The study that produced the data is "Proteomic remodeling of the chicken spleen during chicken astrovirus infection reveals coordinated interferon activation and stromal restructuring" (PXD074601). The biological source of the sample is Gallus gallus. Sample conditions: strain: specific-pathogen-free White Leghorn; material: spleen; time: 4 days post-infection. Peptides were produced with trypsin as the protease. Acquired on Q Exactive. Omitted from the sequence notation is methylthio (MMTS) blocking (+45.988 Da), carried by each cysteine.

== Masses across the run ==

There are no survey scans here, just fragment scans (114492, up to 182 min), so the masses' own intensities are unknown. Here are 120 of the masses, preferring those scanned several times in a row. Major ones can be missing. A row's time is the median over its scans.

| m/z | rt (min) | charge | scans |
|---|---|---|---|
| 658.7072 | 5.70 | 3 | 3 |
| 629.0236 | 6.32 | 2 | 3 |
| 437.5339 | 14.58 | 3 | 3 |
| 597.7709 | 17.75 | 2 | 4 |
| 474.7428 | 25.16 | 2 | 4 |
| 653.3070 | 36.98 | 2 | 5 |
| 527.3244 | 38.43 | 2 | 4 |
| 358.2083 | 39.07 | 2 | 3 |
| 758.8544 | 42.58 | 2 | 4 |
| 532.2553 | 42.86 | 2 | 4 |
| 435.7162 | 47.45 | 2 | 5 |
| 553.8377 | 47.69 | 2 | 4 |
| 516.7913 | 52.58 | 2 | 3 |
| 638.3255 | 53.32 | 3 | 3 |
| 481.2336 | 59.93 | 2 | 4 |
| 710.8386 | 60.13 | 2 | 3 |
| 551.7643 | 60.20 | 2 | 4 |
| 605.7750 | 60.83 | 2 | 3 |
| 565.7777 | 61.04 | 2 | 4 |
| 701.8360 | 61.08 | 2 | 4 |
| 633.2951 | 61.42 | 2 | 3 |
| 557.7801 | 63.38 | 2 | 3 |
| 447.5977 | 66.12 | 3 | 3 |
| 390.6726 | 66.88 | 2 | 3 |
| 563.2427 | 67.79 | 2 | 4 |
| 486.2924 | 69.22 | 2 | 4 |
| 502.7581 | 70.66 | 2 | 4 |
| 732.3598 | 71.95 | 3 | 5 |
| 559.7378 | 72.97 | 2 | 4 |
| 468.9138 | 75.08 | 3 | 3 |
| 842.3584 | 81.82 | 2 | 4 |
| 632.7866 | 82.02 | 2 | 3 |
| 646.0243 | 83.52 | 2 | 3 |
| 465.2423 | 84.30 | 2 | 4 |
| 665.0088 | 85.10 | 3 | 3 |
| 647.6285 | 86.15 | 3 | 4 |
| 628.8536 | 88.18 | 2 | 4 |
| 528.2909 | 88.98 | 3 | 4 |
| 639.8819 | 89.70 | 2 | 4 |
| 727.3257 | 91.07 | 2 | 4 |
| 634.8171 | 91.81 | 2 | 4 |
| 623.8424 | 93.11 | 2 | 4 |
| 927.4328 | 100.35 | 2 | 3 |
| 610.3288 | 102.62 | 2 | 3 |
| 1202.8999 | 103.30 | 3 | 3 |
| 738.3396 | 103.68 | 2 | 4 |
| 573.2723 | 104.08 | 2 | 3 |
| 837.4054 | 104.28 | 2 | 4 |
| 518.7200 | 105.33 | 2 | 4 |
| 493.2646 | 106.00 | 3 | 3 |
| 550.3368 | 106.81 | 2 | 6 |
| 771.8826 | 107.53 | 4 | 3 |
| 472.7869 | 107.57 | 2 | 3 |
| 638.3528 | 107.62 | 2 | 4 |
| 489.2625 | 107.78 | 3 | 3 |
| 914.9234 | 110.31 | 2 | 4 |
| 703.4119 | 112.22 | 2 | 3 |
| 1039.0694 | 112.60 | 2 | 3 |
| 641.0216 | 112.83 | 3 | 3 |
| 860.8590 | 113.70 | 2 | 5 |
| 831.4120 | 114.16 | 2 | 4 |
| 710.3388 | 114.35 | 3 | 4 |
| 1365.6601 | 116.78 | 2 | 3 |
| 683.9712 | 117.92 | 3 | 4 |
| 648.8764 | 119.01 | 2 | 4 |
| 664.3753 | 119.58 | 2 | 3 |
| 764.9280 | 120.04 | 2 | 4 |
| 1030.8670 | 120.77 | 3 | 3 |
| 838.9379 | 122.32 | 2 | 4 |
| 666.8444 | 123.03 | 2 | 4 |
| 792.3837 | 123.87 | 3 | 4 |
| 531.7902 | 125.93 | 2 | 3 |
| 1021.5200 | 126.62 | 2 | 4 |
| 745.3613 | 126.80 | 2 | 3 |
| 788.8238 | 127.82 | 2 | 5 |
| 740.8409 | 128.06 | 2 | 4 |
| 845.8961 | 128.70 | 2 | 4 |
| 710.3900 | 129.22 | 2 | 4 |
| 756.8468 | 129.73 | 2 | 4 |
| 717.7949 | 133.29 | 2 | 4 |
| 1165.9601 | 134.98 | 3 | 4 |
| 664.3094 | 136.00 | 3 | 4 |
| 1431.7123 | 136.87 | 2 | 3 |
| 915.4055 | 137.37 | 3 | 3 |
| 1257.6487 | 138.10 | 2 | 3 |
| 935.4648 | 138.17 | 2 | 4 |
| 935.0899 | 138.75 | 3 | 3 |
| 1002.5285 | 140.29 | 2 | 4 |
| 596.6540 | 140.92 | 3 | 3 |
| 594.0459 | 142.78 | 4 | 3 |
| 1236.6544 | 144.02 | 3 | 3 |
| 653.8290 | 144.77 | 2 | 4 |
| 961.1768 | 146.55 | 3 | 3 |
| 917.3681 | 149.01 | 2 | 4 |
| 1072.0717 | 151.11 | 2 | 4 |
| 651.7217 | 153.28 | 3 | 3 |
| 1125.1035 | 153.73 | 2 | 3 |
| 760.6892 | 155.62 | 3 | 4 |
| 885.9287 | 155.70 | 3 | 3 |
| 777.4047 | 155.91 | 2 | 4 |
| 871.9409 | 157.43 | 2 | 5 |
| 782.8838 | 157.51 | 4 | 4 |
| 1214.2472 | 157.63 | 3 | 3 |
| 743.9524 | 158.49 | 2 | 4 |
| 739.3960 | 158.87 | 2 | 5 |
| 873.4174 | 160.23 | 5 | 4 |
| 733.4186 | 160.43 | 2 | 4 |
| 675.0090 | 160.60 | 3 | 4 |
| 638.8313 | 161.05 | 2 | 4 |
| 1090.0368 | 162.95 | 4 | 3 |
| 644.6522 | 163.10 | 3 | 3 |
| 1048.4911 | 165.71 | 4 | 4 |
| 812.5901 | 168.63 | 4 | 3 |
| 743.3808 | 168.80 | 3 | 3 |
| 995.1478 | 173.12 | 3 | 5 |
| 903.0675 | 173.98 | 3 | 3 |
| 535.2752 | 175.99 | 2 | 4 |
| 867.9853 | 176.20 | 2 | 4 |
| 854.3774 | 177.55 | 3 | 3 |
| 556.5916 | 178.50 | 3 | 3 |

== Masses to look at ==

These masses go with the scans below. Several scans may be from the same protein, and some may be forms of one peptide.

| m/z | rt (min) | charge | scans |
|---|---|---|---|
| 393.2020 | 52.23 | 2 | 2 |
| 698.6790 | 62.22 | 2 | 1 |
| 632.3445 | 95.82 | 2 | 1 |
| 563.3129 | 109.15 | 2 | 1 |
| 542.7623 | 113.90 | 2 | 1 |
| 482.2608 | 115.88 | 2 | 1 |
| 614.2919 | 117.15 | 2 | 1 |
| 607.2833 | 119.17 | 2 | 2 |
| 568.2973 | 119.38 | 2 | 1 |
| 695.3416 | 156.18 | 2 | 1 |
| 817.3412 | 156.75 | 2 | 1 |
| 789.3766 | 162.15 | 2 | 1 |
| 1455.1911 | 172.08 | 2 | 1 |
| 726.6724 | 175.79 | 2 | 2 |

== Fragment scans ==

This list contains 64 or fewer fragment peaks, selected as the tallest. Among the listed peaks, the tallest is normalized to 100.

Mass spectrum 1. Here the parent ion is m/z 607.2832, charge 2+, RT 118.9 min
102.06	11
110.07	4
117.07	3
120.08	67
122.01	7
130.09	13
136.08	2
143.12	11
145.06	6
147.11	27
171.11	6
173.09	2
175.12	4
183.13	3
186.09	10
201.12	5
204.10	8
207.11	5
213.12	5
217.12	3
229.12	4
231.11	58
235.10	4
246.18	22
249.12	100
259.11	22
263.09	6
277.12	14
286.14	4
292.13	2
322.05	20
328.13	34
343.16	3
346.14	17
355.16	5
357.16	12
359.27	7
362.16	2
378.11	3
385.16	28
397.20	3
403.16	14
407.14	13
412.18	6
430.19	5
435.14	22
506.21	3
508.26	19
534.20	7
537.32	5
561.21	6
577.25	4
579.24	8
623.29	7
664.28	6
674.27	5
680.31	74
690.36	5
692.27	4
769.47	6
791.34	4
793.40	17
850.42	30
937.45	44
Peaks accounted for:
- 147.11: y1 +K
- 246.18: y2 +V
- 359.27: y3 +L
- 508.26: y4 +C
- 623.29: y5 +D
- 680.31: y6 +G
- 793.40: y7 +L
- 397.20: y7 2+
- 850.42: y8 +G
- 937.45: y9 +S
- 277.12: b2 +EF
- 130.09: y1-NH3
- 259.11: b2-H2O
- 346.14: b3-H2O
- 403.16: b4-H2O
- 102.06: a1
- 249.12: a2
- 117.07: SG-CO internal
- 143.12: GL-CO internal
- 145.06: SG internal
- 171.11: GL internal
- 263.09: CL internal
- 286.14: LGD internal
- 292.13: FSG internal
- 322.05: GDC internal
- 343.16: GLGD internal
- 362.16: CLV internal
- 378.11: DCL internal
- 435.14: LGDC internal
- 120.08: F immonium
Likeliest peptide: EFSGLGDCLVK - 99%
Source protein: ADP/ATP translocase (SLC25A5, A0A1D5PCU1)

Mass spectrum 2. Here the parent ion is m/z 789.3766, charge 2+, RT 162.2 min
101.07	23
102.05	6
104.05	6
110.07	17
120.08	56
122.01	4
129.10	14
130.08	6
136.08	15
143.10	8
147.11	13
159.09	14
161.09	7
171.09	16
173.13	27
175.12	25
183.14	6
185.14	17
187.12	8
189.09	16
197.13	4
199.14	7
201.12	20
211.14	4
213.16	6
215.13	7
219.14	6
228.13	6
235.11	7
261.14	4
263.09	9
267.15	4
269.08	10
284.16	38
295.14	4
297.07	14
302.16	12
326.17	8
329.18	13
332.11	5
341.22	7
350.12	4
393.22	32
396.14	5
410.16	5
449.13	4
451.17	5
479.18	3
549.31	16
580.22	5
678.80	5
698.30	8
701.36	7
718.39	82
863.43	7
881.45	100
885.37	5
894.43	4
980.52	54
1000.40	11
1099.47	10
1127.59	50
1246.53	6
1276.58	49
Peaks accounted for:
- 175.12: y1 +R
- 393.22: y3 +FA
- 718.39: y6 +PLD
- 881.45: y7 +Y
- 980.52: y8 +V
- 1127.59: y9 +F
- 1276.58: y10 +C
- 189.09: b2 +TS
- 451.17: b4 +LC
- 701.36: y6-NH3
- 863.43: y7-H2O
- 284.16: b3-H2O
- 580.22: b5-H2O
- 161.09: a2
- 173.13: SL-CO internal
- 201.12: SL internal
- 211.14: PL internal
- 263.09: LC internal
- 297.07: CF internal
- 332.11: SLC-H2O internal
- 350.12: SLC internal
- 396.14: CFV internal
- 410.16: LCF internal
- 120.08: F immonium
- 136.08: Y immonium
Likeliest peptide: TSLCFVYPLDFAR - 99%
Source protein: ADP/ATP translocase (SLC25A5, A0A1D5PCU1)

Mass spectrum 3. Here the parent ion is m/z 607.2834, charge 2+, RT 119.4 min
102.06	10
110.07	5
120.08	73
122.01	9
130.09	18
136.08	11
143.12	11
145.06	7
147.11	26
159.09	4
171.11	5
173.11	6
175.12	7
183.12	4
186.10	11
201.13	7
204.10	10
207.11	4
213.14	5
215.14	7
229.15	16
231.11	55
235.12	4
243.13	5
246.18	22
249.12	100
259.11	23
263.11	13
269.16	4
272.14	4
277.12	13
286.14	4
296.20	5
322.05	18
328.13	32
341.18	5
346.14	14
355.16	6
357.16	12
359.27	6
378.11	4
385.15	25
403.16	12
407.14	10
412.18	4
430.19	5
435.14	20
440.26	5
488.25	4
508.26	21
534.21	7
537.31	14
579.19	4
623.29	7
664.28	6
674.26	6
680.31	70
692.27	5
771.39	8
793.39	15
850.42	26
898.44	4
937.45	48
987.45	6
Same precursor as scan 1. Shared peaks include that scan's y2, y3, y4, y5, y6, y7, y8 and y9.
Peaks accounted for:
- 147.11: y1 +K
- 246.18: y2 +V
- 359.27: y3 +L
- 508.26: y4 +C
- 623.29: y5 +D
- 680.31: y6 +G
- 793.39: y7 +L
- 850.42: y8 +G
- 937.45: y9 +S
- 277.12: b2 +EF
- 130.09: y1-NH3
- 259.11: b2-H2O
- 346.14: b3-H2O
- 403.16: b4-H2O
- 102.06: a1
- 249.12: a2
- 143.12: GL-CO internal
- 145.06: SG internal
- 171.11: GL internal
- 286.14: LGD internal
- 322.05: GDC internal
- 378.11: DCL internal
- 435.14: LGDC internal
- 120.08: F immonium
Likeliest peptide: EFSGLGDCLVK - 99%
Source protein: ADP/ATP translocase (SLC25A5, A0A1D5PCU1)

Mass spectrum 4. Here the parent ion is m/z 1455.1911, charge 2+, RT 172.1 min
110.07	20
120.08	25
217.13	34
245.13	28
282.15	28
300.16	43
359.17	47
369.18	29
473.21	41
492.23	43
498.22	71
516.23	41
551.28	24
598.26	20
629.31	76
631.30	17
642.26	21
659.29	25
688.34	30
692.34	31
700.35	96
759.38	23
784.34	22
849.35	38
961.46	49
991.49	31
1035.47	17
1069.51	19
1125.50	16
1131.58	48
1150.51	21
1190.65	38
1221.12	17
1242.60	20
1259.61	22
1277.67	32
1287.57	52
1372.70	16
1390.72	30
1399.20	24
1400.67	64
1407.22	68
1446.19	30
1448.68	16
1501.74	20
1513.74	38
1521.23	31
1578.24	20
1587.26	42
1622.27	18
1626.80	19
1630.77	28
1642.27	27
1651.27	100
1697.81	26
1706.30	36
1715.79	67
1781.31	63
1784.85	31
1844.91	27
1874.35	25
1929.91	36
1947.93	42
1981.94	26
Peaks accounted for:
- 492.23: y4
- 692.34: y6 +TV
- 1035.47: y9 +DEV
- 1150.51: y10 +D
- 1287.57: y11 +H
- 1400.67: y12 +L
- 1513.74: y13 +I
- 1626.80: y14 +L
- 1947.93: y17 +YSA
- 300.16: b3 +[+42.0106]-ASV
- 516.23: b5 +SE
- 629.31: b6 +L
- 700.35: b7 +A
- 849.35: b8 +C
- 1125.50: b10 +IY
- 1929.91: y17-H2O
- 282.15: b3-H2O
- 369.18: b4-H2O
- 498.22: b5-H2O
- 1446.19: precursor-H2O 2+
- 110.07: H immonium
Likeliest peptide: [+42.0106]-ASVSELACIYSALILHDDEVTVTEDK - 99%
Source protein: Large ribosomal subunit protein P1 (RPLP1, P18660)

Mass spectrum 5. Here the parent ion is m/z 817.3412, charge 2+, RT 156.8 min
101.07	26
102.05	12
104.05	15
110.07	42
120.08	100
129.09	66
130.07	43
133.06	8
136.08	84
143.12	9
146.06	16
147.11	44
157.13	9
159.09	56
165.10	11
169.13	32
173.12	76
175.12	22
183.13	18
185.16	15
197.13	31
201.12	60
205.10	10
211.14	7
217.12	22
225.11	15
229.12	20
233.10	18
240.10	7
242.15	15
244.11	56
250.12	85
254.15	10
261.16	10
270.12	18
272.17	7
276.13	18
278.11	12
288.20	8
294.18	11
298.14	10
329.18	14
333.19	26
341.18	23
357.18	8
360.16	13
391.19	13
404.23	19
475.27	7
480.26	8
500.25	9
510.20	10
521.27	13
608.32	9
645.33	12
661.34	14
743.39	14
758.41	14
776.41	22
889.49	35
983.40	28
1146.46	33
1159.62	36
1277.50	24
Peaks accounted for:
- 175.12: y1 +R
- 510.20: y3 +CW
- 983.40: y8
- 1146.46: y9 +Y
- 1277.50: y10 +M
- 357.18: b4
- 101.07: a2
- 329.18: a4
- 104.05: M immonium
- 136.08: Y immonium
- 159.09: W immonium
Likeliest peptide: GADIMYSGTIDCWR - 90%
Source protein: a variant or close relative of ADP/ATP translocase (SLC25A5, A0A1D5PCU1)

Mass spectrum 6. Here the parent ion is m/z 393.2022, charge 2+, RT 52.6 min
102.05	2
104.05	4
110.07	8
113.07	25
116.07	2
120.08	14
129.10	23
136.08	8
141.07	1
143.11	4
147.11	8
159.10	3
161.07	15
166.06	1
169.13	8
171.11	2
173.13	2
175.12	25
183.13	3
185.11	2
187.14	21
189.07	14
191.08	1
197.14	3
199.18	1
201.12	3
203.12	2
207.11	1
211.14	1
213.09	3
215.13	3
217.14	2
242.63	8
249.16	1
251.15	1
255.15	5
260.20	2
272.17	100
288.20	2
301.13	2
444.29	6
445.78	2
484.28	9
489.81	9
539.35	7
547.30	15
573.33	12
Peaks accounted for:
- 175.12: y1 +R
- 272.17: y2 +P
- 242.63: y4 2+ +PD
- 189.07: b2 +GM
- 255.15: y2-NH3
- 161.07: a2
- 211.14: LP internal
- 213.09: PD internal
- 104.05: M immonium
Likeliest peptide: GMLPDPR - 85%
Source protein: a variant or close relative of ADP/ATP translocase (SLC25A5, A0A1D5PCU1)

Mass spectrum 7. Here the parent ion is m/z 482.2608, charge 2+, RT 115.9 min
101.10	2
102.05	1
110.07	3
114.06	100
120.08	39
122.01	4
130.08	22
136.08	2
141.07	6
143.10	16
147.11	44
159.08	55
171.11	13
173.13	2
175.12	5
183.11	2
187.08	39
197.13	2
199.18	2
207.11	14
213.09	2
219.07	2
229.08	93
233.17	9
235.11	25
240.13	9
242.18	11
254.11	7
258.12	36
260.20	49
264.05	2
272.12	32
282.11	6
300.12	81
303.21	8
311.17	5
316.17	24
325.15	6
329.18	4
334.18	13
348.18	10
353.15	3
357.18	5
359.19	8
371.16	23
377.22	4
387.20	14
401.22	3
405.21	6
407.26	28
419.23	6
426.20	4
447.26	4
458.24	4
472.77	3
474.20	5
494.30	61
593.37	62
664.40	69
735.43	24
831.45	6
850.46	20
Peaks accounted for:
- 147.11: y1 +K
- 260.20: y2 +L
- 407.26: y3 +F
- 494.30: y4 +S
- 593.37: y5 +V
- 664.40: y6 +A
- 735.43: y7 +A
- 850.46: y8 +D
- 114.06: b1 +[+42.0106]-A
- 229.08: b2 +D
- 300.12: b3 +A
- 371.16: b4 +A
- 130.08: y1-NH3
- 282.11: b3-H2O
- 353.15: b4-H2O
- 272.12: a3
- 171.11: AV internal
- 207.11: SF-CO internal
- 235.11: SF internal
- 316.17: VSF-H2O internal
- 329.18: AAVS internal
- 334.18: VSF internal
- 357.18: DAAV internal
- 405.21: AVSF internal
- 447.26: VSFL internal
- 120.08: F immonium
Likeliest peptide: [+42.0106]-ADAAVSFLK - 99%
Source protein: ADP/ATP translocase (SLC25A5, A0A1D5PCU1)

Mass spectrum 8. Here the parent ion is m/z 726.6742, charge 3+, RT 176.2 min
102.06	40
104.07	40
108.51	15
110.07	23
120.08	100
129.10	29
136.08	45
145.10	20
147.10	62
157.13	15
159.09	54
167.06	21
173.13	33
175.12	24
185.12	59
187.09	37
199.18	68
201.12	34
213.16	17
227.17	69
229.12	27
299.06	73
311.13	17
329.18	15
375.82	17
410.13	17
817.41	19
Peaks accounted for: none
Likeliest peptide: not identified

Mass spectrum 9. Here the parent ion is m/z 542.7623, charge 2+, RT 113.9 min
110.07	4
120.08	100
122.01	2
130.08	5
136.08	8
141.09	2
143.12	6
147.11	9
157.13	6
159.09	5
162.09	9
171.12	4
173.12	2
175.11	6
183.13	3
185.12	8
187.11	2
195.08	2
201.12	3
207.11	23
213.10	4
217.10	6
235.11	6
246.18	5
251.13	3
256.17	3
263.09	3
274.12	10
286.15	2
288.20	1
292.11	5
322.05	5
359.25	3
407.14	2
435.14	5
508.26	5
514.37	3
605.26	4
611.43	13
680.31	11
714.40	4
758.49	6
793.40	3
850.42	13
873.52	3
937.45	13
Compared with scan 1, the neutral mass is about 129.04 Da lighter. Recurring here: that scan's y1, y2, y4, y6, y7, y8 and y9.
Peaks accounted for:
- 147.11: y1 +K
- 246.18: y2 +V
- 508.26: y4 +CL
- 680.31: y6 +GD
- 793.40: y7 +L
- 850.42: y8 +G
- 937.45: y9 +S
- 235.11: b2 +FS
- 274.12: b3-H2O
- 207.11: a2
- 263.09: CL internal
- 322.05: GDC internal
- 435.14: LGDC internal
- 120.08: F immonium
Likeliest peptide: FSGLGDCLVK - 99%
Source protein: ADP/ATP translocase (SLC25A5, A0A1D5PCU1)

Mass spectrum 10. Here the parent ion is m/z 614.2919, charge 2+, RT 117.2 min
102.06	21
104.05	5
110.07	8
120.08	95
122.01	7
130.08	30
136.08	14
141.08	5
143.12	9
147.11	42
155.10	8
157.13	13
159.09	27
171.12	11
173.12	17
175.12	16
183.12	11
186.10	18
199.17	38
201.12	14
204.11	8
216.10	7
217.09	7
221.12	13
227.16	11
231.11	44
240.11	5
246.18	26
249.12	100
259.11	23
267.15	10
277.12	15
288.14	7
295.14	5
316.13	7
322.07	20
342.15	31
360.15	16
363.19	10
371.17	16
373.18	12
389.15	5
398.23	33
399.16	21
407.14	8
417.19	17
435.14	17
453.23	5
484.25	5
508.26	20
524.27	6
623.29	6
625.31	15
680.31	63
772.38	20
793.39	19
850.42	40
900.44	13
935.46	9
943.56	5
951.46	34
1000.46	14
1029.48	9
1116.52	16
Peaks accounted for:
- 147.11: y1 +K
- 246.18: y2 +V
- 508.26: y4 +CI
- 623.29: y5 +D
- 680.31: y6 +G
- 793.39: y7 +L
- 850.42: y8 +G
- 951.46: y9 +T
- 277.12: b2 +EF
- 259.11: b2-H2O
- 360.15: b3-H2O
- 102.06: a1
- 249.12: a2
- 435.14: LGDC internal
- 120.08: F immonium
Likeliest peptide: EFTGLGDCIVK - 99%
Source protein: a variant or close relative of ADP/ATP translocase (SLC25A5, A0A1D5PCU1)

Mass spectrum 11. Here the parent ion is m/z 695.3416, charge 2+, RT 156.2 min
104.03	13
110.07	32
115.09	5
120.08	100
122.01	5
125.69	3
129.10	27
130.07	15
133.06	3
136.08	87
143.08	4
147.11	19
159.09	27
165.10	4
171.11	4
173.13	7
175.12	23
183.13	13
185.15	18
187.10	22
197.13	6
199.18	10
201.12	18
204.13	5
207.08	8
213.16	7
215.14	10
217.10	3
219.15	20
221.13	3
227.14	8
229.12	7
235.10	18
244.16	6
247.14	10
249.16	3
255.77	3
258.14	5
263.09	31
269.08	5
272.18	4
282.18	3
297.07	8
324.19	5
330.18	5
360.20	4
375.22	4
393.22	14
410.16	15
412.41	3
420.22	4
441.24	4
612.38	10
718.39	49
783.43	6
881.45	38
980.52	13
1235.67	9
Relative to scan 2, the neutral mass is about 188.07 Da lighter. Recurring here: that scan's y1, y3, y6, y7 and y8.
Peaks accounted for:
- 175.12: y1 +R
- 393.22: y3 +FA
- 718.39: y6 +PLD
- 881.45: y7 +Y
- 980.52: y8 +V
- 263.09: b2 +LC
- 410.16: b3 +F
- 201.12: LD-CO internal
- 219.15: FV-CO internal
- 229.12: LD internal
- 247.14: FV internal
- 269.08: CF-CO internal
- 297.07: CF internal
- 120.08: F immonium
- 136.08: Y immonium
Likeliest peptide: LCFVYPLDFAR - 99%
Source protein: ADP/ATP translocase (SLC25A5, A0A1D5PCU1)

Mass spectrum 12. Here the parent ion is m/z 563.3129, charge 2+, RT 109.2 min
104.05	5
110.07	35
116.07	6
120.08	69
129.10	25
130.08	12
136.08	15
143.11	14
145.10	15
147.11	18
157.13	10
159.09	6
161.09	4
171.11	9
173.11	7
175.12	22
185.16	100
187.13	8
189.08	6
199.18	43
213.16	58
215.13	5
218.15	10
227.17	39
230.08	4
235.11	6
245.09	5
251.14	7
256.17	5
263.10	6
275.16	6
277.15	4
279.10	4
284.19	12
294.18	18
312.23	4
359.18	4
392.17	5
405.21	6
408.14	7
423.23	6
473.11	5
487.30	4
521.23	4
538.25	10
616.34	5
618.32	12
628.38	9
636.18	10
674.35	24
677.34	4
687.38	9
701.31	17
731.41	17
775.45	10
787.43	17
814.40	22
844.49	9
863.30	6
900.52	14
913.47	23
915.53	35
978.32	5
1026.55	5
Peaks accounted for:
- 147.11: y1 +K
- 294.18: y2 +F
- 423.23: y3 +E
- 538.25: y4 +D
- 701.31: y5 +Y
- 814.40: y6 +L
- 913.47: y7 +V
- 1026.55: y8 +L
- 213.16: b2 +VL
- 312.23: b3 +V
- 130.08: y1-NH3
- 405.21: y3-H2O
- 521.23: y4-NH3
- 408.14: YDE internal
- 120.08: F immonium
- 136.08: Y immonium
Likeliest peptide: VLVLYDEFK - 99%
Source protein: a variant or close relative of ADP/ATP translocase (SLC25A5, A0A1D5PCU1)

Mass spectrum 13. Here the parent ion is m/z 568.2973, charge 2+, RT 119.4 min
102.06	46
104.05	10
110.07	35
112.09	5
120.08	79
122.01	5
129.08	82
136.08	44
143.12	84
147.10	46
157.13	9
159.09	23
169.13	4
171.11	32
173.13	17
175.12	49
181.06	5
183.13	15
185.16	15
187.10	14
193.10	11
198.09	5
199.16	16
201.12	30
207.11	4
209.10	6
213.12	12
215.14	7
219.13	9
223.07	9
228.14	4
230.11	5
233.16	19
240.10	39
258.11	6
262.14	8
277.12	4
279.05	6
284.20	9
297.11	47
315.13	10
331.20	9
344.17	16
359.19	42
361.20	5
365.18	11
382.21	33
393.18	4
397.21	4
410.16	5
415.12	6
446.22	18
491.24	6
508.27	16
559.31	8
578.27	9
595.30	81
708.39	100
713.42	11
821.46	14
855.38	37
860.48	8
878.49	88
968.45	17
Peaks accounted for:
- 175.12: y1 +R
- 361.20: y2 +W
- 508.27: y3 +F
- 595.30: y4 +S
- 708.39: y5 +I
- 821.46: y6 +I
- 878.49: y7 +G
- 258.11: b2 +EQ
- 315.13: b3 +G
- 344.17: y2-NH3
- 491.24: y3-NH3
- 578.27: y4-NH3
- 860.48: y7-H2O
- 240.10: b2-H2O
- 102.06: a1
- 230.11: a2
- 143.12: GI-CO internal
- 171.11: GI internal
- 284.20: GII internal
- 112.09: R-NH3 immonium
- 120.08: F immonium
- 159.09: W immonium
Likeliest peptide: EQGIISFWR - 99%
Source protein: a variant or close relative of ADP/ATP translocase (SLC25A5, A0A1D5PCU1)

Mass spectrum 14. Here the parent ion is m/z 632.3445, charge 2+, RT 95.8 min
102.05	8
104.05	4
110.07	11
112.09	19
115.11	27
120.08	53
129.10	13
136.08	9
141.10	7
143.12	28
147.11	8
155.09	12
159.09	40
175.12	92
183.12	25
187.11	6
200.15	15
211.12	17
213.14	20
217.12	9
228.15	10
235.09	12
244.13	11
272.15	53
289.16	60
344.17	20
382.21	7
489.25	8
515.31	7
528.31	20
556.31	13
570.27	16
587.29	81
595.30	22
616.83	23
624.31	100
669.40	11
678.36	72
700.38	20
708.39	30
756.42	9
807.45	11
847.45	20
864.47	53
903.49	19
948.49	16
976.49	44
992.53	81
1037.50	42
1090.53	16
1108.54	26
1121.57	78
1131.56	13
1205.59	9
Relative to scan 13, this peptide measures about 128.09 Da heavier. Shared peaks include scan 13's y1, y4 and y5.
Peaks accounted for:
- 175.12: y1 +R
- 595.30: y4 +SFW
- 708.39: y5 +I
- 556.31: b5
- 669.40: b6 +I
- 756.42: b7 +S
- 903.49: b8 +F
- 344.17: y2-NH3
- 112.09: R-NH3 immonium
- 120.08: F immonium
- 159.09: W immonium
Likeliest peptide: KEQGIISFWR - 99%
Source protein: a variant or close relative of ADP/ATP translocase (SLC25A5, A0A1D5PCU1)

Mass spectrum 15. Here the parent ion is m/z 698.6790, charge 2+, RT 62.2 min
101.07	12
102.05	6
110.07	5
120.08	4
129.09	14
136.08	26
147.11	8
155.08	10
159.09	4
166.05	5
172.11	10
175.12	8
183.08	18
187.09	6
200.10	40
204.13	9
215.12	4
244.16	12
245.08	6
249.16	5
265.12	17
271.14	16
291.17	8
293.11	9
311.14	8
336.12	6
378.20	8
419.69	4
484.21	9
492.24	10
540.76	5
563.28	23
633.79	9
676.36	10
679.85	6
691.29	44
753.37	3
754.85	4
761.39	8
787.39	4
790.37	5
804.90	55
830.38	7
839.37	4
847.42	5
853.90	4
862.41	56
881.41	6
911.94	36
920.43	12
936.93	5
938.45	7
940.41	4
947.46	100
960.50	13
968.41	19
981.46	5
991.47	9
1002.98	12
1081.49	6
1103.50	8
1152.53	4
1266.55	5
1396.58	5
Peaks accounted for: none
Likeliest peptide: none found

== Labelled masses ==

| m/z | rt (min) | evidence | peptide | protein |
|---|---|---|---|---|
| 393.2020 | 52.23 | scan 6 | GMLPDPR | a variant or close relative of SLC25A5 |
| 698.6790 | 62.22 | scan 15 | not assigned | - |
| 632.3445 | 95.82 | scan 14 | KEQGIISFWR | a variant or close relative of SLC25A5 |
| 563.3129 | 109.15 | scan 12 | VLVLYDEFK | a variant or close relative of SLC25A5 |
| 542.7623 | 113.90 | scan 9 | FSGLGDCLVK | SLC25A5 |
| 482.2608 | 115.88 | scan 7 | [+42.0106]-ADAAVSFLK | SLC25A5 |
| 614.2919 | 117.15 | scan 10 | EFTGLGDCIVK | a variant or close relative of SLC25A5 |
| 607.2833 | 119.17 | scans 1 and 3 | EFSGLGDCLVK | SLC25A5 |
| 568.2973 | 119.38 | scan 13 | EQGIISFWR | a variant or close relative of SLC25A5 |
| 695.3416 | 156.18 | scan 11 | LCFVYPLDFAR | SLC25A5 |
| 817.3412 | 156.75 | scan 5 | GADIMYSGTIDCWR | a variant or close relative of SLC25A5 |
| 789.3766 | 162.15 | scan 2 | TSLCFVYPLDFAR | SLC25A5 |
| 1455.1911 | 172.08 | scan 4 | [+42.0106]-ASVSELACIYSALILHDDEVTVTEDK | RPLP1 |
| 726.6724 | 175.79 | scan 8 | not assigned | - |

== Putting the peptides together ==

- Scans 1, 2, 3, 5, 6, 7, 9, 10, 11, 12, 13 and 14: 11 peptides of ADP/ATP translocase (SLC25A5, A0A1D5PCU1) or of its close relatives.